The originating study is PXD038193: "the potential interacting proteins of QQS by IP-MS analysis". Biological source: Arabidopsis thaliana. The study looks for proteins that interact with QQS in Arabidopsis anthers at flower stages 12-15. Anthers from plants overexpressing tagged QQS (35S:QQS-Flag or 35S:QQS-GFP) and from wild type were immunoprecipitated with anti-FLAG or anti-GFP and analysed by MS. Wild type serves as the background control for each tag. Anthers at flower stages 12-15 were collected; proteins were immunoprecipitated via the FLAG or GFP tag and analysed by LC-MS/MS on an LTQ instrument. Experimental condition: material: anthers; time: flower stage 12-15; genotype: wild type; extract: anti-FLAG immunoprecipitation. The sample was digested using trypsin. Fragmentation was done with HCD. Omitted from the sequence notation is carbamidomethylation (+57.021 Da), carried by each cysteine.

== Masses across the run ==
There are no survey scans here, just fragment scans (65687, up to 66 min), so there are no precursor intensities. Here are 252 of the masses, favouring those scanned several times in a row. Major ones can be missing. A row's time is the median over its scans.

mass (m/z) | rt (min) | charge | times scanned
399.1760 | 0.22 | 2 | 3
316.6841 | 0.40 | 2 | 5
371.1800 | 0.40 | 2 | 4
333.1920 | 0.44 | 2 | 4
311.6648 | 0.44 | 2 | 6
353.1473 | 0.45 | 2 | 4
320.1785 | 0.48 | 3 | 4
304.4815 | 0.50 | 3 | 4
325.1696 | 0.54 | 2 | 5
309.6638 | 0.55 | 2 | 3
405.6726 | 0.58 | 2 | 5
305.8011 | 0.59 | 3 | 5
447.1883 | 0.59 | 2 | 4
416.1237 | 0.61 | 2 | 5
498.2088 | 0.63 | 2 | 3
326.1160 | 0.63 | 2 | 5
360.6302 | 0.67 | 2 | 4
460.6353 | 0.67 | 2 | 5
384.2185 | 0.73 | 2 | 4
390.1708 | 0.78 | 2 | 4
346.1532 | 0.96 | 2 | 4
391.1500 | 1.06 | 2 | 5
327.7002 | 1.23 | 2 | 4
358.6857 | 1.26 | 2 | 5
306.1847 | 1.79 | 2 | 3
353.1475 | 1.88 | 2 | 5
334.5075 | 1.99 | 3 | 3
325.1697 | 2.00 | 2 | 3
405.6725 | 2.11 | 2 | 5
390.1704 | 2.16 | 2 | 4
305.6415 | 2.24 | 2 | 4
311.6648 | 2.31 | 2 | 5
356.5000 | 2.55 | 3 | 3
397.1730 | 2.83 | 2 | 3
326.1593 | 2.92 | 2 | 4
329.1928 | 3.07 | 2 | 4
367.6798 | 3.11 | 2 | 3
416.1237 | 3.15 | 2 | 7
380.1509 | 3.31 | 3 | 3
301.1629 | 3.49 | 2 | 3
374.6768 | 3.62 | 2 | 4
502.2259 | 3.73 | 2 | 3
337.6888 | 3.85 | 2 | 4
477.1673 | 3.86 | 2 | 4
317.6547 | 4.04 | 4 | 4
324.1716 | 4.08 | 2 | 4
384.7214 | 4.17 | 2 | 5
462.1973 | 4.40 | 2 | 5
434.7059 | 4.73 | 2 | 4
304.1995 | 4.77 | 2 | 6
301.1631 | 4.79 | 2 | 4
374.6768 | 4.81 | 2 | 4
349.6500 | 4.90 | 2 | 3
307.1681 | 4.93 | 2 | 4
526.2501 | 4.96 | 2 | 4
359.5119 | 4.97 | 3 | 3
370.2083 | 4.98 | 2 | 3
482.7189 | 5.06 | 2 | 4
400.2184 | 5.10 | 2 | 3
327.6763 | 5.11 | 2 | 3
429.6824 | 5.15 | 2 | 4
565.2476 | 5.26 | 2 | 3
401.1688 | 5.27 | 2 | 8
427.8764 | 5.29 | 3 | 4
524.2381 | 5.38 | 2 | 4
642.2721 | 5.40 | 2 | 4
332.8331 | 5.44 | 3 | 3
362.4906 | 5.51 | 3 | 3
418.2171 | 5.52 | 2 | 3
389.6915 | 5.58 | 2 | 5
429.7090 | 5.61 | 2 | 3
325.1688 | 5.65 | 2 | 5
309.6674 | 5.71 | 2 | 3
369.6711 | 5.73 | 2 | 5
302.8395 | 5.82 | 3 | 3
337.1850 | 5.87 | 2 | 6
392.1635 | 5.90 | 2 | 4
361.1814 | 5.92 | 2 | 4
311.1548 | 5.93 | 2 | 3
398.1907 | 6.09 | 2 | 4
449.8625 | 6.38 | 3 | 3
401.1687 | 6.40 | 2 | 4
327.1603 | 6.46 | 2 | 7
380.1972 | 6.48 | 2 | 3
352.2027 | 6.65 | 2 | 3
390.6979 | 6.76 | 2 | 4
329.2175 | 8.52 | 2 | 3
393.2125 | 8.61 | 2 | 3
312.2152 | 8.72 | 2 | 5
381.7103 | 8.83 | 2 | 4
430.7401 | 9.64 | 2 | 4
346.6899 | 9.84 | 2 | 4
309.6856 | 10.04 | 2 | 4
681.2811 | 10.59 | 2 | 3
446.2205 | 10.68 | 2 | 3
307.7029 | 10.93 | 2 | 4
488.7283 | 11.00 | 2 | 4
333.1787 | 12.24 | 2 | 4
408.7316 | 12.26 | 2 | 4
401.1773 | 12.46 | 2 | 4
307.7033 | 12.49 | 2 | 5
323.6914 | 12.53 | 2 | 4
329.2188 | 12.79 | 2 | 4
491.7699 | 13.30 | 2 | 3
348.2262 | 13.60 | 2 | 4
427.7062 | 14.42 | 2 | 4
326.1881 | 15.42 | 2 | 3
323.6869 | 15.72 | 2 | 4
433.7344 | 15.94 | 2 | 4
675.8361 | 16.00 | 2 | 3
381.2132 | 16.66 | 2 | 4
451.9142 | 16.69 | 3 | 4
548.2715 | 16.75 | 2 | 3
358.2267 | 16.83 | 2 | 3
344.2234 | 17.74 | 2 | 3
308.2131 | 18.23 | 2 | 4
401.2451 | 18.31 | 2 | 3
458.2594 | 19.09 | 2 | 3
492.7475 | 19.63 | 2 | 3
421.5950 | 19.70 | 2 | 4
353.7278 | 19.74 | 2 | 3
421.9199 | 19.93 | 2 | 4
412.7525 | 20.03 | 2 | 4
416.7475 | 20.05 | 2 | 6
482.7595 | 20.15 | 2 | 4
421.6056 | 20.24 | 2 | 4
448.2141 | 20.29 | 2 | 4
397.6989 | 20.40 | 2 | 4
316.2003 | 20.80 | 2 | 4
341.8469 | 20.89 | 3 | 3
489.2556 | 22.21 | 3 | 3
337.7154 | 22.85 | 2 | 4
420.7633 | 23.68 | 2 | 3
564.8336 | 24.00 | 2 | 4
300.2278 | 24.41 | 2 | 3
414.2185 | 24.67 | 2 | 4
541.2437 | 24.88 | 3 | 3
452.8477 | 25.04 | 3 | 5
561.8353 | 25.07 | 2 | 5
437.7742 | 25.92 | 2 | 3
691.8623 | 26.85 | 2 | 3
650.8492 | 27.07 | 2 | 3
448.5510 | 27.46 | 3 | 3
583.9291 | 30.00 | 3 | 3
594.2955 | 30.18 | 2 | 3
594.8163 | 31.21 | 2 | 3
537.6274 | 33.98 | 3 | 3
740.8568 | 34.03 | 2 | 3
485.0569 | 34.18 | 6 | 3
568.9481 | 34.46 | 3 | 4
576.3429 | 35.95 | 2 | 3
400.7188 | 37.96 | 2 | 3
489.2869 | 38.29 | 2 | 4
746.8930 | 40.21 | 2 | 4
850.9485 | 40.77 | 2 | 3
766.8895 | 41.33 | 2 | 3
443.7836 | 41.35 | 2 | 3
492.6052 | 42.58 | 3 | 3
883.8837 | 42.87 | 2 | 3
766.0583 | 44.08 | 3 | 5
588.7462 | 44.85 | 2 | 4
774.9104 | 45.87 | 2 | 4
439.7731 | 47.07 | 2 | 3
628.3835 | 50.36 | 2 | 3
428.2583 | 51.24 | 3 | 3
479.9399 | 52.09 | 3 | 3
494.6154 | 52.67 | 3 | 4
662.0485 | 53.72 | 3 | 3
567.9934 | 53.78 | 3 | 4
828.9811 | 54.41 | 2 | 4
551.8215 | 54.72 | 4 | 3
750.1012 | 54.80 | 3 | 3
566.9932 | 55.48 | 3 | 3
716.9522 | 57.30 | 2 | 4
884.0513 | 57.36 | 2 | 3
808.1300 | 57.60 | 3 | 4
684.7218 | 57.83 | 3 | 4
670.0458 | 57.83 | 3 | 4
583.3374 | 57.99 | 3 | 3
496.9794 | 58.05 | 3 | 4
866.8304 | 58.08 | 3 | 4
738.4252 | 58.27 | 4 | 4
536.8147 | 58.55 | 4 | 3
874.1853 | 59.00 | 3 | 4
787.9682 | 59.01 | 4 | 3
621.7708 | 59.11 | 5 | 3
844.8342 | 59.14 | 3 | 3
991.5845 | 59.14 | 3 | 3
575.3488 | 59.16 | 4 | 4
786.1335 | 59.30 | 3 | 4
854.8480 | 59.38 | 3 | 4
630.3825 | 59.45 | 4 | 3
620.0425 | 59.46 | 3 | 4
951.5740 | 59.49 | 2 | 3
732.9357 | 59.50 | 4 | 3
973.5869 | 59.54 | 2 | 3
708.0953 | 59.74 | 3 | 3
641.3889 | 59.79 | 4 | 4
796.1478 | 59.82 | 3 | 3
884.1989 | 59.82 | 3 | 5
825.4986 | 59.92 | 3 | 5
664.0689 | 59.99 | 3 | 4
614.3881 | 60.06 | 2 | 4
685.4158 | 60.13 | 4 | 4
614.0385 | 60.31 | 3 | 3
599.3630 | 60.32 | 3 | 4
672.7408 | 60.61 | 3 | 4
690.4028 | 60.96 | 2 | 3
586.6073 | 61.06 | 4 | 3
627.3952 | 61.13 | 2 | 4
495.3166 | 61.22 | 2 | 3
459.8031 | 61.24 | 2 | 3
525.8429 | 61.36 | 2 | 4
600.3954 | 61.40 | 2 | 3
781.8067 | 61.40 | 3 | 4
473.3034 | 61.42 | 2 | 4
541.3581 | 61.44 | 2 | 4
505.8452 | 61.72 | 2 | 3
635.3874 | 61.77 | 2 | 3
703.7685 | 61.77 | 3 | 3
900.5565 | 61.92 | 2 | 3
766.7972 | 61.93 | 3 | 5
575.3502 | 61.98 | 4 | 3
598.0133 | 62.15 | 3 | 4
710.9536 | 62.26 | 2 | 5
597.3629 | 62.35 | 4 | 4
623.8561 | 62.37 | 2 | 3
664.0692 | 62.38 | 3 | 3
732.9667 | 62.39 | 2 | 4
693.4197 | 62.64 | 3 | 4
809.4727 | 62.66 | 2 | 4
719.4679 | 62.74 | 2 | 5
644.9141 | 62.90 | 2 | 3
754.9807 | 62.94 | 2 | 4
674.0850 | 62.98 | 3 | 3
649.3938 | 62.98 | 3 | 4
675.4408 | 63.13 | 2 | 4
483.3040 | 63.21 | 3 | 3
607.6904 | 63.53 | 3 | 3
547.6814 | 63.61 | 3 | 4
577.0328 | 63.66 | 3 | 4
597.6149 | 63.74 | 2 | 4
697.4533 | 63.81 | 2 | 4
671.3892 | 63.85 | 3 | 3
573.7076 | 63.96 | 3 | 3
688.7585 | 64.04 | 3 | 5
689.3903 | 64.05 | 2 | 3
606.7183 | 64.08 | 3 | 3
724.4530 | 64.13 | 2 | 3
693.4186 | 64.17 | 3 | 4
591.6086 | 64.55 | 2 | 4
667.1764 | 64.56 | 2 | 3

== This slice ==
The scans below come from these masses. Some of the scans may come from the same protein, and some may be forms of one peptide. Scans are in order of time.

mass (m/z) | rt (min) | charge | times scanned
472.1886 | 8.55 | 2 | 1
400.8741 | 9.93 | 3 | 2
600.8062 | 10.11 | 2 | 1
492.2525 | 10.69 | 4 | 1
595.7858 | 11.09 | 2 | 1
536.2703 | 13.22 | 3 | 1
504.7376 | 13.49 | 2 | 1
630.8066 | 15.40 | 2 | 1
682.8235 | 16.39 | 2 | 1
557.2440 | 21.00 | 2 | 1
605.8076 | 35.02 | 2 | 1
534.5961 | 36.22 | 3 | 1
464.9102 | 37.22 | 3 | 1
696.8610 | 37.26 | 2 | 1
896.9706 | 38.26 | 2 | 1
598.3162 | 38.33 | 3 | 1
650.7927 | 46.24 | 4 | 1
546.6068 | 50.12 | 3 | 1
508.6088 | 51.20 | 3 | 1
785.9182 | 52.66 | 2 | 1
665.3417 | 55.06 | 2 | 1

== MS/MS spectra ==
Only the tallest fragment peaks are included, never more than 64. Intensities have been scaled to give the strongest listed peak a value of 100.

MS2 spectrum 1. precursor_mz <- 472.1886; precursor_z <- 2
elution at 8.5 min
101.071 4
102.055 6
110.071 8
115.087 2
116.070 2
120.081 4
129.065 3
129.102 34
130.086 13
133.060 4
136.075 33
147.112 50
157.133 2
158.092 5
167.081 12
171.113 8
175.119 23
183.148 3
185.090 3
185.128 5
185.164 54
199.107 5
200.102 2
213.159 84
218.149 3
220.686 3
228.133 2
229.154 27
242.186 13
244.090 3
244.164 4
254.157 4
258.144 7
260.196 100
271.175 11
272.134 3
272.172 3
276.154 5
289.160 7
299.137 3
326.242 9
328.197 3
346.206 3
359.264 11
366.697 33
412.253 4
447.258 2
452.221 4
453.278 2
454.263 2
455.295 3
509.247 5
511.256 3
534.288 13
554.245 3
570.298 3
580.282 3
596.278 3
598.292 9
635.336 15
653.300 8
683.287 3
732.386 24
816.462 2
Marked peaks: 147.112 is y1, 276.154 is y2, 554.245 is y4, 683.287 is y5, 129.102 is y1-H2O, 130.086 is y1-NH3, 258.144 is y2-H2O, 102.055 is a1, 136.075 is imm Y
Call: EMEYDEK 95%
Further peaks fit a co-eluting peptide: RPEQSYGSGYGGR, 3+, precursor 471.89. Ions: 175.119 is y1, 289.160 is y3, 509.247 is y5, 596.278 is y6, 598.292 is b5, 653.300 is y7

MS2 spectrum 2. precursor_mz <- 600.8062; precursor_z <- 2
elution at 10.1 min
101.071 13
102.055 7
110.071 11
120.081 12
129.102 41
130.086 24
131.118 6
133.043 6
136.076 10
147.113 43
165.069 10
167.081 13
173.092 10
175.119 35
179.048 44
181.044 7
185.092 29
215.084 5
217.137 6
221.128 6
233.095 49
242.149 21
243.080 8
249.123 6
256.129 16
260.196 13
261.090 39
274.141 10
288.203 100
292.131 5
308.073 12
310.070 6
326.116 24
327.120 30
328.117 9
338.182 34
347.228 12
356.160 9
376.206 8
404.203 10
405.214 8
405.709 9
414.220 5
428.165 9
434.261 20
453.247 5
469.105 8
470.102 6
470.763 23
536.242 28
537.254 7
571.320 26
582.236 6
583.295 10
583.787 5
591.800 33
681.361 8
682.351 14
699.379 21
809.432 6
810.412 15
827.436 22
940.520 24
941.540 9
Marked peaks: 147.113 is y1, 260.196 is y2, 347.228 is y3, 434.261 is y4, 571.320 is y5, 699.379 is y6, 827.436 is y7, 414.220 is y7^2+, 940.520 is y8, 470.763 is y8^2+, 261.090 is b2, 129.102 is y1-H2O, 130.086 is y1-NH3, 681.361 is y6-H2O, 682.351 is y6-NH3, 809.432 is y7-H2O, 810.412 is y7-NH3, 405.214 is y7-H2O^2+, 405.709 is y7-NH3^2+, 243.080 is b2-H2O, 356.160 is b3-H2O, 102.055 is a1, 233.095 is a2, 591.800 is prec-H2O^2+, 242.149 is internal-LQ, 101.071 is imm Q, 110.071 is imm H
Call: EMLQQHSSLK 99%

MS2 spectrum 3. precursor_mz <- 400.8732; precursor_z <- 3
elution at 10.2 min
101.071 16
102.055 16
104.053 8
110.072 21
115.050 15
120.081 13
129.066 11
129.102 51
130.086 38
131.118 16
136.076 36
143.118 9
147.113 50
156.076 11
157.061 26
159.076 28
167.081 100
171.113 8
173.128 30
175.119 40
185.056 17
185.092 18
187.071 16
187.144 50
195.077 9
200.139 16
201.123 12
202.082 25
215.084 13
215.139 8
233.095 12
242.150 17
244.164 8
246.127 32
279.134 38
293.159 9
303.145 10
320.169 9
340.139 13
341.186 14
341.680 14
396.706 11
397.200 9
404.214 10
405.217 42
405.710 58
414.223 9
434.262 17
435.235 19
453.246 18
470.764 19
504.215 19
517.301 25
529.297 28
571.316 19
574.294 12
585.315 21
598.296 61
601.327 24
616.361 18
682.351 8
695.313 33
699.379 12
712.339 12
The same neutral mass as scan 2, at another charge and at about the same time. The peaks in common include that scan's y1, y4, y5, y6, y7^2+ and y8^2+.
Marked peaks: 147.113 is y1, 434.262 is y4, 571.316 is y5, 699.379 is y6, 414.223 is y7^2+, 470.764 is y8^2+, 129.102 is y1-H2O, 130.086 is y1-NH3, 682.351 is y6-NH3, 341.186 is y6-H2O^2+, 341.680 is y6-NH3^2+, 405.217 is y7-H2O^2+, 405.710 is y7-NH3^2+, 102.055 is a1, 233.095 is a2, 101.071 is imm Q, 104.053 is imm M, 110.072 is imm H
Call: EMLQQHSSLK 99%

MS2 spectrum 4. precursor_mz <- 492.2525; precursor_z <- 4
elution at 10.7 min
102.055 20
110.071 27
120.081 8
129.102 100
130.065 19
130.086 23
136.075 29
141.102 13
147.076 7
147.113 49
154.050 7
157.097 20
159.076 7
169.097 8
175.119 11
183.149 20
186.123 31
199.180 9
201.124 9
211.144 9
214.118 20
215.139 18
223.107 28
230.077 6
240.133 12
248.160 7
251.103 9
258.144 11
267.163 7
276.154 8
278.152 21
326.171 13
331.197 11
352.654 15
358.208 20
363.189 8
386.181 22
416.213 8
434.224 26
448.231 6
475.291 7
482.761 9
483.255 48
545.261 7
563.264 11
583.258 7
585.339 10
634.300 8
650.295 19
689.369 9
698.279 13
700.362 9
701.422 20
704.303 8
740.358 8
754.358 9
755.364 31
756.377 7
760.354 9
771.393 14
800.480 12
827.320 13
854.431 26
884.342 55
Marked peaks: 147.113 is y1, 276.154 is y2, 434.224 is y4, 563.264 is y5, 650.295 is y6, 448.231 is b4, 689.369 is b6, 129.102 is y1-H2O, 130.086 is y1-NH3, 258.144 is y2-H2O, 416.213 is y4-H2O, 545.261 is y5-H2O, 102.055 is imm E, 110.071 is imm H
Call: PVHNLQKPLDSSSEGTEK 90%

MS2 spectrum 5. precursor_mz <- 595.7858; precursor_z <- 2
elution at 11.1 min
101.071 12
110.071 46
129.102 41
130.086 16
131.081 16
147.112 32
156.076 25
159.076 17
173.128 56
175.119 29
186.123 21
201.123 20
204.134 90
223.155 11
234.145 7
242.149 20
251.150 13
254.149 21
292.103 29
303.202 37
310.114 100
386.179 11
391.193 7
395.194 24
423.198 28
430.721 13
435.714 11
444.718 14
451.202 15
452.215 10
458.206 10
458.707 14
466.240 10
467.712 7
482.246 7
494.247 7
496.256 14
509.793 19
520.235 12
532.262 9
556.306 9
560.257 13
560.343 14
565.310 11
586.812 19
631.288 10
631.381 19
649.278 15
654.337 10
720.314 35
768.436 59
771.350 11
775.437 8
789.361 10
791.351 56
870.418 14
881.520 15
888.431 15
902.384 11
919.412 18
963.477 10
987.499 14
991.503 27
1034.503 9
Marked peaks: 175.119 is y1, 391.193 is y3, 520.235 is y4, 649.278 is y5, 720.314 is y6, 791.351 is y7, 919.412 is y8, 159.076 is b2, 902.384 is y8-NH3, 451.202 is y8-H2O^2+, 254.149 is b3-H2O, 131.081 is a2, 101.071 is imm Q
Call: ASLQAAEETDR 99%

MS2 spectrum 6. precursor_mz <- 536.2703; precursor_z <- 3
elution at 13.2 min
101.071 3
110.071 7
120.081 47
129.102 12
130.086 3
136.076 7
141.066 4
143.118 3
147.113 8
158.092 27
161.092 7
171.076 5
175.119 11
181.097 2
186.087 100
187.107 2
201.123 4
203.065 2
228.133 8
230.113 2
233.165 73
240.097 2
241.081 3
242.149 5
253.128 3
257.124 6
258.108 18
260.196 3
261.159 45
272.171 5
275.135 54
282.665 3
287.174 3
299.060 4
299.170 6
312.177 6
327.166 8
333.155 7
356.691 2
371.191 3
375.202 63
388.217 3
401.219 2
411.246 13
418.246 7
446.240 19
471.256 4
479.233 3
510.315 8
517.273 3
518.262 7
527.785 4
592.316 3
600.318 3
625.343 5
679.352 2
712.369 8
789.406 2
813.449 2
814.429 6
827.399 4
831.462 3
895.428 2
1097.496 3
Marked peaks: 175.119 is y1, 312.177 is y2, 411.246 is y3, 510.315 is y4, 625.343 is y5, 712.369 is y6, 356.691 is y6^2+, 827.399 is y7, 228.133 is b3, 479.233 is b6, 592.316 is b7, 679.352 is b8, 895.428 is b10, 1097.496 is b12, 158.092 is y1-NH3, 143.118 is a2, 110.071 is imm H
Call: IGGHGGLSTDSDVVHR 99%

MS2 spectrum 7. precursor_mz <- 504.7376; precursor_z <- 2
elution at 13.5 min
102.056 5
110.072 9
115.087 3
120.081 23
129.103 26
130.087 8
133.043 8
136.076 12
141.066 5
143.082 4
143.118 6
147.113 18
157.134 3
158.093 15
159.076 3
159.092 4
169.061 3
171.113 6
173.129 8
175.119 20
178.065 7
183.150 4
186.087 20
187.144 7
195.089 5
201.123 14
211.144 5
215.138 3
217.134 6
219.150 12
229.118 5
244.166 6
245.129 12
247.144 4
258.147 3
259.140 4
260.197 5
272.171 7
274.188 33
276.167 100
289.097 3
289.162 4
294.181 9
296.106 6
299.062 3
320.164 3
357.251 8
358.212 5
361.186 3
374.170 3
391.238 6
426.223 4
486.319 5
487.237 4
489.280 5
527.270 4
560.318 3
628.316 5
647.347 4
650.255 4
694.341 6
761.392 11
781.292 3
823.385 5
Marked peaks: 147.113 is y1, 294.181 is y2, 694.341 is y6, 823.385 is y7, 186.087 is b2, 129.103 is y1-H2O, 130.087 is y1-NH3, 169.061 is b2-NH3, 158.093 is a2, 102.056 is imm E, 120.081 is imm F
Call: NAEGDVEFK 98%

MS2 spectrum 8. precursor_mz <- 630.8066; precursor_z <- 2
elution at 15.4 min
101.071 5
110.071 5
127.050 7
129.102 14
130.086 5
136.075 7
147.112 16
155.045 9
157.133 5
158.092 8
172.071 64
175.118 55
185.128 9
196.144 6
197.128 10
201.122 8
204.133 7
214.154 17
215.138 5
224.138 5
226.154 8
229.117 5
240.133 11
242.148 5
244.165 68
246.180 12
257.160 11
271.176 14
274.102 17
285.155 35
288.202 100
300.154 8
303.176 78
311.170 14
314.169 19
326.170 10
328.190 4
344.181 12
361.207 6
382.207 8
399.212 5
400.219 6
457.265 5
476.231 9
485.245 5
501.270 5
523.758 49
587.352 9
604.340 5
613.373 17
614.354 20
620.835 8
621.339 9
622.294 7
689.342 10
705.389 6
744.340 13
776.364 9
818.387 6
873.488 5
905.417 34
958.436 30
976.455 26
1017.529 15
Marked peaks: 147.112 is y1, 246.180 is y2, 361.207 is y3, 476.231 is y4, 689.342 is y6, 818.387 is y7, 905.417 is y8, 976.455 is y9, 172.071 is b2, 285.155 is b3, 129.102 is y1-H2O, 130.086 is y1-NH3, 344.181 is y3-NH3, 958.436 is y9-H2O, 155.045 is b2-NH3, 257.160 is a3, 622.294 is prec-NH3^2+
Call: GNLASENVDDVK 99%

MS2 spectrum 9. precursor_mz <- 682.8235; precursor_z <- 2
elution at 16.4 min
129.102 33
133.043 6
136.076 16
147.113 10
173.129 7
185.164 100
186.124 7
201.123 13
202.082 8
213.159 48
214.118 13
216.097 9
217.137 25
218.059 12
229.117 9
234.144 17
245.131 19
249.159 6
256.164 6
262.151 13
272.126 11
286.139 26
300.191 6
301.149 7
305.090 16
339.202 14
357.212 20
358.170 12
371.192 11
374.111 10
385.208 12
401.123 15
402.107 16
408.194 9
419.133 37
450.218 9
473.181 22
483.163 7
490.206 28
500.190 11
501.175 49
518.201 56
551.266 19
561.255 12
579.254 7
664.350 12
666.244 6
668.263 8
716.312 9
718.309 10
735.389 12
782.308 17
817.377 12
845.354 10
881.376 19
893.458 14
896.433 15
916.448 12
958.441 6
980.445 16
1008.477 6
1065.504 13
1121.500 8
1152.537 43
Marked peaks: 262.151 is y2, 668.263 is y6, 782.308 is y7, 881.376 is y8, 980.445 is y9, 229.117 is b2, 286.139 is b3, 385.208 is b4, 718.309 is y7-CH4SO, 817.377 is y8-CH4SO, 916.448 is y9-CH4SO, 201.123 is a2, 357.212 is a4
Call: LDGVVVNGSM(+15.99)DSR 90%

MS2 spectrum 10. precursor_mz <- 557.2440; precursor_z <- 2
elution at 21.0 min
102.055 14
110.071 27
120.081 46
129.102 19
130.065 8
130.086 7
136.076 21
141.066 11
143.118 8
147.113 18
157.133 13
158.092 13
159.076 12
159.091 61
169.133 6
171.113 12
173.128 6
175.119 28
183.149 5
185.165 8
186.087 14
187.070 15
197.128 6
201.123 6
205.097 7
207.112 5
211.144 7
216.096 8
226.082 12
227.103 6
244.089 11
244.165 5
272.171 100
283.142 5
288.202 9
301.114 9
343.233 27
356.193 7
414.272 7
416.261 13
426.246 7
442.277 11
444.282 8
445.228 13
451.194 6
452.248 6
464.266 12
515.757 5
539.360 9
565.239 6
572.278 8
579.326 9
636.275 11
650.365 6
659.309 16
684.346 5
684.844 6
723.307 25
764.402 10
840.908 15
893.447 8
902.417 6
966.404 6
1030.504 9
Marked peaks: 175.119 is y1, 451.194 is y3, 565.239 is y4, 636.275 is y5, 723.307 is y6, 966.404 is y8, 205.097 is b2, 158.092 is y1-NH3, 572.278 is y5-CH4SO, 659.309 is y6-CH4SO, 102.055 is imm E, 120.081 is imm F, 159.091 is imm W
Call: FGWSANM(+15.99)ER 99%
Further peaks fit a co-eluting peptide: IGENEPSEHSIHENAYGLAR, 4+, precursor 556.52. Ions: 171.113 is b2, 416.261 is y4, 579.326 is y5, 650.365 is y6, 764.402 is y7, 893.447 is y8, 1030.504 is y9

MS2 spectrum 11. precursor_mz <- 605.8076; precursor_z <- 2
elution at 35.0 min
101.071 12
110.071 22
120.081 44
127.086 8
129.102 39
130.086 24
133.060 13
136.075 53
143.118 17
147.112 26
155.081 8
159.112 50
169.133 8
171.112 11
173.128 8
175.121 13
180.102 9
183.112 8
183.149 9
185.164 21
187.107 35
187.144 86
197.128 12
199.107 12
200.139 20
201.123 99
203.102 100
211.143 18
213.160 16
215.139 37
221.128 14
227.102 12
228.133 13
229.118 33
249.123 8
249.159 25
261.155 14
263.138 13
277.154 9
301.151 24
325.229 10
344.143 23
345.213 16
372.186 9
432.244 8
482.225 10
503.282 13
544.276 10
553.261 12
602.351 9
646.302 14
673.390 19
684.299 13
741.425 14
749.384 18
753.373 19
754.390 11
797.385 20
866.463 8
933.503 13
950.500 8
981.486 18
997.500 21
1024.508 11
Marked peaks: 147.112 is y1, 345.213 is y3, 432.244 is y4, 753.373 is y7, 866.463 is y8, 981.486 is y9, 229.118 is b2, 344.143 is b3, 129.102 is y1-H2O, 130.086 is y1-NH3, 201.123 is a2, 120.081 is imm F
Call: DIDLSFSSPTK at M+1 99%

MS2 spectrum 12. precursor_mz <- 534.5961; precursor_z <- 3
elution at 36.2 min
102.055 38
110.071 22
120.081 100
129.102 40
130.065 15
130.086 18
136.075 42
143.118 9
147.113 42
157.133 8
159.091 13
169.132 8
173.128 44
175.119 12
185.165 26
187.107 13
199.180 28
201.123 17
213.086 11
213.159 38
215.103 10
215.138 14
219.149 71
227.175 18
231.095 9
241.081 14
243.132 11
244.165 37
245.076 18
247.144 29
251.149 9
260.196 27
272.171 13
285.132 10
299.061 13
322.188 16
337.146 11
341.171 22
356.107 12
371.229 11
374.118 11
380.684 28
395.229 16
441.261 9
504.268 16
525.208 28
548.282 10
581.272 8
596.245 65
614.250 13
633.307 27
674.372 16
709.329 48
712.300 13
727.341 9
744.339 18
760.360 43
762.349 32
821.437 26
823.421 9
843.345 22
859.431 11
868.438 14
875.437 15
Marked peaks: 147.113 is y1, 260.196 is y2, 504.268 is y4, 633.307 is y5, 762.349 is y6, 875.437 is y7, 614.250 is b5, 727.341 is b6, 129.102 is y1-H2O, 130.086 is y1-NH3, 371.229 is y3-H2O, 744.339 is y6-H2O, 241.081 is b2-H2O, 525.208 is b4-H2O, 596.245 is b5-H2O, 709.329 is b6-H2O, 102.055 is a1, 231.095 is a2, 322.188 is internal-HAI, 356.107 is internal-EED-H2O, 374.118 is internal-EED, 110.071 is imm H, 120.081 is imm F
Call: EEFHAILEEDELK 99%

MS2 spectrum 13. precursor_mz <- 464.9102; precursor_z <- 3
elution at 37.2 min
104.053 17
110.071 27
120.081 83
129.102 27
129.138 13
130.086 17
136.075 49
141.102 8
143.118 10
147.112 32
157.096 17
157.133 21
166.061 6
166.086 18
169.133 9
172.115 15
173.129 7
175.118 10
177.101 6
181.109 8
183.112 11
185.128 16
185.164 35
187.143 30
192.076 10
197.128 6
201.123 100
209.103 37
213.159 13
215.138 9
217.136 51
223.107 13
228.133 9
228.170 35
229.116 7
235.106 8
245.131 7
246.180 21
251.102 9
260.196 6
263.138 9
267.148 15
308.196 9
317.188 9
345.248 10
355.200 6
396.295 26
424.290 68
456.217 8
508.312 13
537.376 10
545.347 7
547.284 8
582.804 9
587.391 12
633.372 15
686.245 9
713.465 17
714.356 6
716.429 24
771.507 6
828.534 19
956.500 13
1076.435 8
Marked peaks: 147.112 is y1, 246.180 is y2, 345.248 is y3, 173.129 is y3^2+, 508.312 is y4, 956.500 is y8, 547.284 is y9^2+, 582.804 is y10^2+, 229.116 is b2, 129.102 is y1-H2O, 130.086 is y1-NH3, 228.170 is y2-H2O, 201.123 is a2, 110.071 is imm H, 120.081 is imm F, 136.075 is imm Y
Call: DLAHFETAYVVK 99%

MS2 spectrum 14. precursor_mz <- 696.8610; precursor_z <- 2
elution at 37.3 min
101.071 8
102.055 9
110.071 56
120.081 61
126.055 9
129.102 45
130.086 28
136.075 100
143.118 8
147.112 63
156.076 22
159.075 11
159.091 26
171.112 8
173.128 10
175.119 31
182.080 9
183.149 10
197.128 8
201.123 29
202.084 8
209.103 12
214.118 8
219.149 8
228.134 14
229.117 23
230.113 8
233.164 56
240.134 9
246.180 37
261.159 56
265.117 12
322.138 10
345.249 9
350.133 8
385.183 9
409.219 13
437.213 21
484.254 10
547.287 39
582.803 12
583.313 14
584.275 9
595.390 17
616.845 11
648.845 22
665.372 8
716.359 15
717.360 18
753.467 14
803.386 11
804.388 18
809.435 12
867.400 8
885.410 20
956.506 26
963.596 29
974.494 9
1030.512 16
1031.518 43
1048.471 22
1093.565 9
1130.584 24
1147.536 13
Same neutral mass as scan 13, in a different charge state and at about the same time. The peaks in common include scan 13's b2, y1, y2, y3, y8, y9^2+ and y10^2+.
Marked peaks: 147.112 is y1, 246.180 is y2, 345.249 is y3, 809.435 is y7, 956.506 is y8, 1093.565 is y9, 547.287 is y9^2+, 582.803 is y10^2+, 229.117 is b2, 437.213 is b4, 584.275 is b5, 885.410 is b8, 1048.471 is b9, 1147.536 is b10, 129.102 is y1-H2O, 130.086 is y1-NH3, 867.400 is b8-H2O, 201.123 is a2, 409.219 is a4, 209.103 is internal-AH, 102.055 is imm E, 110.071 is imm H, 120.081 is imm F, 136.075 is imm Y
Call: DLAHFETAYVVK 99%

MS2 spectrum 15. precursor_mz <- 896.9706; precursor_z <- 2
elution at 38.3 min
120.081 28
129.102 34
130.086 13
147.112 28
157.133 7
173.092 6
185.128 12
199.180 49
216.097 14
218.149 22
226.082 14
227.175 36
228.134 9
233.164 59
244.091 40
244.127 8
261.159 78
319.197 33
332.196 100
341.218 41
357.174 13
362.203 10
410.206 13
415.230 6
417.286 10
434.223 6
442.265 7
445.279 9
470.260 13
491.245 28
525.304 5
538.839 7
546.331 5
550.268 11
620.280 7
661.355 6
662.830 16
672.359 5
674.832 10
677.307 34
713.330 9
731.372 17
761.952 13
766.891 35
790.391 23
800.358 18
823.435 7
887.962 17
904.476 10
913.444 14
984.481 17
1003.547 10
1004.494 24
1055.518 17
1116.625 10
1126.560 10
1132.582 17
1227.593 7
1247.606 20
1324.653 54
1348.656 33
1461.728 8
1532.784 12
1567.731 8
Marked peaks: 147.112 is y1, 218.149 is y2, 319.197 is y3, 434.223 is y4, 491.245 is y5, 677.307 is y7, 790.391 is y8, 1004.494 is y10, 1132.582 is y11, 1247.606 is y12, 1348.656 is y13, 674.832 is y13^2+, 1461.728 is y14, 731.372 is y14^2+, 1532.784 is y15, 766.891 is y15^2+, 823.435 is y16^2+, 261.159 is b2, 332.196 is b3, 445.279 is b4, 546.331 is b5, 661.355 is b6, 904.476 is b8, 1003.547 is b9, 1116.625 is b10, 129.102 is y1-H2O, 130.086 is y1-NH3, 233.164 is a2, 417.286 is a4, 887.962 is prec-H2O^2+, 157.133 is internal-LA-CO, 173.092 is internal-TA, 185.128 is internal-LA, 226.082 is internal-GEG-H2O, 244.091 is internal-GEG, 244.127 is internal-DK, 357.174 is internal-LGEG, 120.081 is imm F
Call: FLALTDKDVLGEGDTAK 99%

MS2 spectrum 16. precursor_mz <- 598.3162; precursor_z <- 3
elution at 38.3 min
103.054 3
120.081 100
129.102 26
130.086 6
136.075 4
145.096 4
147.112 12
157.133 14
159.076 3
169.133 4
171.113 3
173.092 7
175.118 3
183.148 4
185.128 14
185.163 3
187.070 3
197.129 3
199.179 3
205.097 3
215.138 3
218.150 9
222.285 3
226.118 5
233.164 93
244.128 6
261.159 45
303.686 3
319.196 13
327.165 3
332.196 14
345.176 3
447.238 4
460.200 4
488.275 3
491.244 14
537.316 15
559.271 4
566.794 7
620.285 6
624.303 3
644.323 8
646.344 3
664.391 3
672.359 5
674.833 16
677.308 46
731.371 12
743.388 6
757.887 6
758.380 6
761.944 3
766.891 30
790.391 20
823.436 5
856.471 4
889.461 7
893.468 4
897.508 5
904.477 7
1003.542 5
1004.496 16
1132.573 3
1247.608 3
The same neutral mass as scan 15, at another charge and at about the same time. Shared peaks include that scan's y8, y10, y11, y12, y13^2+, y14^2+, y15^2+ and y16^2+.
Marked peaks: 147.112 is y1, 218.150 is y2, 319.196 is y3, 491.244 is y5, 620.285 is y6, 677.308 is y7, 790.391 is y8, 889.461 is y9, 1004.496 is y10, 1132.573 is y11, 566.794 is y11^2+, 1247.608 is y12, 624.303 is y12^2+, 674.833 is y13^2+, 731.371 is y14^2+, 766.891 is y15^2+, 823.436 is y16^2+, 261.159 is b2, 332.196 is b3, 904.477 is b8, 1003.542 is b9, 129.102 is y1-H2O, 130.086 is y1-NH3, 757.887 is y15-H2O^2+, 758.380 is y15-NH3^2+, 233.164 is a2, 145.096 is internal-TA-CO, 157.133 is internal-LA-CO, 159.076 is internal-GE-CO, 171.113 is internal-LG, 173.092 is internal-TA, 185.128 is internal-LA, 187.070 is internal-GE, 197.129 is internal-LT-H2O, 215.138 is internal-LT, 244.128 is internal-DK, 327.165 is internal-TDK-H2O, 345.176 is internal-TDK, 460.200 is internal-TDKD, 120.081 is imm F
Call: FLALTDKDVLGEGDTAK 99%

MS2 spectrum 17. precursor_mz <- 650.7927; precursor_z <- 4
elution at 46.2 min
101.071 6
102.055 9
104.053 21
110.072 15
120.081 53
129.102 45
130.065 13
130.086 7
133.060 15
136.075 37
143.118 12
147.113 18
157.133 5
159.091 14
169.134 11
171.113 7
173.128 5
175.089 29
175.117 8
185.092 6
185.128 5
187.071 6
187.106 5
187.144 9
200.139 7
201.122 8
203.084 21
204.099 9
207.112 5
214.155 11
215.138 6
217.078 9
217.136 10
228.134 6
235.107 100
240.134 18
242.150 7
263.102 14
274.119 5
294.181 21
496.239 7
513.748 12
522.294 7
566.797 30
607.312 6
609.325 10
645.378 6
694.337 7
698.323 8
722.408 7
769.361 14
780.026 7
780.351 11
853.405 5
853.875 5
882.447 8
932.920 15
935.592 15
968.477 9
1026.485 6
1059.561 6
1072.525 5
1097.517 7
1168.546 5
Relative to scan 7, the neutral mass is about 1591.68 Da heavier. Recurring here: scan 7's y1, y2 and y6.
Marked peaks: 147.113 is y1, 294.181 is y2, 522.294 is y4, 694.337 is y6, 932.920 is y16^2+, 780.026 is y20^3+, 263.102 is b2, 853.875 is b14^2+, 129.102 is y1-H2O, 130.086 is y1-NH3, 235.107 is a2, 102.055 is imm E, 104.053 is imm M, 110.072 is imm H, 120.081 is imm F, 159.091 is imm W
Call: DFTDEKPMAWSHFNAEGDVEFK 90%

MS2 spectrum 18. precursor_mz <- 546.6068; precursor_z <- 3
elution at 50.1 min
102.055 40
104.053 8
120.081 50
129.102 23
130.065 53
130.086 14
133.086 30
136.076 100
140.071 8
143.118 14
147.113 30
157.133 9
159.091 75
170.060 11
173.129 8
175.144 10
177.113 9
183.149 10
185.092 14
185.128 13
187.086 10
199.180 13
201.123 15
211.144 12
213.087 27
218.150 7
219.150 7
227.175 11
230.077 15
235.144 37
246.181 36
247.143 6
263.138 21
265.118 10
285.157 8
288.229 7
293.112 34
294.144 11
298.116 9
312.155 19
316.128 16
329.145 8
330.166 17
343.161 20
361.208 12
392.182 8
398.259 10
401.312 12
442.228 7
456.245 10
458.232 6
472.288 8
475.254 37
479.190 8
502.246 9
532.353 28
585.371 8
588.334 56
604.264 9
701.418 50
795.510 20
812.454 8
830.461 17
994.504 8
Marked peaks: 147.113 is y1, 246.181 is y2, 361.208 is y3, 475.254 is y4, 588.334 is y5, 701.418 is y6, 830.461 is y7, 330.166 is b3, 129.102 is y1-H2O, 130.086 is y1-NH3, 812.454 is y7-H2O, 213.087 is b2-H2O, 312.155 is b3-H2O, 604.264 is b5-H2O, 102.055 is a1, 173.129 is internal-TV-CO, 199.180 is internal-LL-CO, 201.123 is internal-TV, 227.175 is internal-LL, 230.077 is internal-ND, 235.144 is internal-VY-CO, 263.138 is internal-VY, 265.118 is internal-YE-CO, 293.112 is internal-YE, 298.116 is internal-EW-H2O, 316.128 is internal-EW, 329.145 is internal-NDV, 343.161 is internal-LND, 392.182 is internal-VYE, 442.228 is internal-LNDV, 456.245 is internal-LLND, 479.190 is internal-YEW, 136.076 is imm Y, 159.091 is imm W
Call: ETVYEWELLNDVK 99%

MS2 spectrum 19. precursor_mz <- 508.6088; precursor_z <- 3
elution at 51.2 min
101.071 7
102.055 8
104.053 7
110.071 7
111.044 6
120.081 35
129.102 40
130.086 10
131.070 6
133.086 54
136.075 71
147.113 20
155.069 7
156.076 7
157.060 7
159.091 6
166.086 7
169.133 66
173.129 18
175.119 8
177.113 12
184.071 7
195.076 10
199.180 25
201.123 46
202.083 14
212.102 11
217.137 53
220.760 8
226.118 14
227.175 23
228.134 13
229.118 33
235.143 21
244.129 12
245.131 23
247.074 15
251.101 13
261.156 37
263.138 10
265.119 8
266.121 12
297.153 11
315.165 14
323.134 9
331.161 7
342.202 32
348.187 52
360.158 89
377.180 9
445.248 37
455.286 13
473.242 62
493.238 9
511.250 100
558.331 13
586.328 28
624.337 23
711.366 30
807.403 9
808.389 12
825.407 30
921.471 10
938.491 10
Marked peaks: 147.113 is y1, 261.156 is y2, 348.187 is y3, 511.250 is y4, 624.337 is y5, 711.366 is y6, 825.407 is y7, 938.491 is y8, 245.131 is b2, 360.158 is b3, 473.242 is b4, 586.328 is b5, 129.102 is y1-H2O, 130.086 is y1-NH3, 244.129 is y2-NH3, 331.161 is y3-NH3, 166.086 is y3-NH3^2+, 493.238 is y4-H2O, 807.403 is y7-H2O, 808.389 is y7-NH3, 921.471 is y8-NH3, 217.137 is a2, 445.248 is a4, 558.331 is a5, 173.129 is internal-SL-CO, 184.071 is internal-NS-H2O, 199.180 is internal-II-CO, 201.123 is internal-SL, 202.083 is internal-NS, 227.175 is internal-II, 228.134 is internal-IN, 229.118 is internal-DI, 247.074 is internal-MD, 251.101 is internal-YS, 297.153 is internal-INS-H2O, 315.165 is internal-INS, 342.202 is internal-DII, 455.286 is internal-DIII, 104.053 is imm M, 136.075 is imm Y
Call: LMDIIINSLYSNK 99%

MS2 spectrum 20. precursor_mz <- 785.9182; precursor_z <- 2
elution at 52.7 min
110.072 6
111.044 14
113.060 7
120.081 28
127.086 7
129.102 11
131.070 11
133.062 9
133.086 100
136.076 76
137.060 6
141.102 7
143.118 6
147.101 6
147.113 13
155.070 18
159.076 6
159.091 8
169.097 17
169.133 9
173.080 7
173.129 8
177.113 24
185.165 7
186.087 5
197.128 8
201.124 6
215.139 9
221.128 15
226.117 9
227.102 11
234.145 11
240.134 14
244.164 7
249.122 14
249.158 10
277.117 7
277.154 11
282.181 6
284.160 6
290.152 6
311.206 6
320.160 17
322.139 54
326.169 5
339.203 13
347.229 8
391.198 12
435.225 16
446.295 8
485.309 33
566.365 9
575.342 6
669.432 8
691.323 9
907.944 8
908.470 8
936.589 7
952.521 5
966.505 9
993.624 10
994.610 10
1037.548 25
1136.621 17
Marked peaks: 147.113 is y1, 234.145 is y2, 347.229 is y3, 446.295 is y4, 575.342 is y5, 966.505 is y8, 1037.548 is y9, 1136.621 is y10, 159.076 is b2, 322.139 is b3, 435.225 is b4, 129.102 is y1-H2O, 136.076 is imm Y
Call: SAYLVADYIEVISK 99%

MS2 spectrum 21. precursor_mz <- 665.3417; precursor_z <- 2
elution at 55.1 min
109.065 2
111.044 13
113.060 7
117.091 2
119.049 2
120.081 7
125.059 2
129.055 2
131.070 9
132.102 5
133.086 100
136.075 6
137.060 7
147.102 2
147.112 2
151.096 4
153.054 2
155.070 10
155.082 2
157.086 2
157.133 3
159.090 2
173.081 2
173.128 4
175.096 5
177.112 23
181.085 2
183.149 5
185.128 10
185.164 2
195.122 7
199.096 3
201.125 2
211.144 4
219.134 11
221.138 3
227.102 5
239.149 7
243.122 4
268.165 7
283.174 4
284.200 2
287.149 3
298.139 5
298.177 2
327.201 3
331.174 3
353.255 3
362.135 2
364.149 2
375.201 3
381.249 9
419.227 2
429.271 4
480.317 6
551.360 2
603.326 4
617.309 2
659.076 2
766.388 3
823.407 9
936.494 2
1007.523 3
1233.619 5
Marked peaks: 132.102 is y1, 219.134 is y2, 429.271 is y4, 201.125 is y2-H2O, 362.135 is b3-H2O, 120.081 is imm F, 136.075 is imm Y
Call: YSEFINFPISL 60%; or another sequence or form 40%

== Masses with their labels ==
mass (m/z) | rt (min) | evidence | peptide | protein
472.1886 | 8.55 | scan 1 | EMEYDEK | NIFS1
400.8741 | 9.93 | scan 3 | EMLQQHSSLK | HSP90-7
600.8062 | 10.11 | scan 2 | EMLQQHSSLK | HSP90-7
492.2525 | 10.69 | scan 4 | PVHNLQKPLDSSSEGTEK | PMRT15
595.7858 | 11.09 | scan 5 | ASLQAAEETDR | PMRT15
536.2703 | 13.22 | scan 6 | IGGHGGLSTDSDVVHR | HSP90-7
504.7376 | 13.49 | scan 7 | NAEGDVEFK | HSP90-7
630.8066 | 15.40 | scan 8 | GNLASENVDDVK | HSP90-7
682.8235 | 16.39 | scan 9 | LDGVVVNGSM(+15.99)DSR | NIFS1
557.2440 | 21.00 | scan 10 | FGWSANM(+15.99)ER | HSP90-7 (or a close relative)
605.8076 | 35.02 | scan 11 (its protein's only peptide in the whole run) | DIDLSFSSPTK at M+1 | WIT1/2 N-terminal helical bundle domain-containing protein (A0A178VW20) (rests on one peptide)
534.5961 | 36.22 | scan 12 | EEFHAILEEDELK | ARF3
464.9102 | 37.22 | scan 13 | DLAHFETAYVVK | PMRT15
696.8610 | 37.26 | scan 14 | DLAHFETAYVVK | PMRT15
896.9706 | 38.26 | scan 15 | FLALTDKDVLGEGDTAK | HSP90-7
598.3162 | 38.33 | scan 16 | FLALTDKDVLGEGDTAK | HSP90-7
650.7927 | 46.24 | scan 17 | DFTDEKPMAWSHFNAEGDVEFK | HSP90-7
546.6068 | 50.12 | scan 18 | ETVYEWELLNDVK | HSP90-7
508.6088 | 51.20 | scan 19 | LMDIIINSLYSNK | HSP90-7
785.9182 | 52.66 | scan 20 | SAYLVADYIEVISK | HSP90-7
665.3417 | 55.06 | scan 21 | YSEFINFPISL (uncertain) | HSP90-7, if the peptide is right

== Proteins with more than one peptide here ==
- Scans 1 and 9: 2 peptides of Cysteine desulfurase, mitochondrial (NIFS1, O49543). These scans cover residues 310-316 and 333-345 of its 453 residues.
- Scans 2, 3, 6, 7, 8, 10, 15, 16, 17, 18, 19 and 20: 10 peptides of Endoplasmin homolog (HSP90-7, Q9STX5). These scans cover residues 47-62, 88-100, 120-136, 201-214, 333-345, 370-391, 456-465, 650-661 and 678-686 of its 823 residues. 1 of the peptides could also come from a close relative. Scan 21 may belong here too.
- Scans 4, 5, 13 and 14: 3 peptides of Protein arginine N-methyltransferase 1.5 (PMRT15, Q8GWT4). These scans cover residues 263-280, 380-390 and 496-507 of its 642 residues.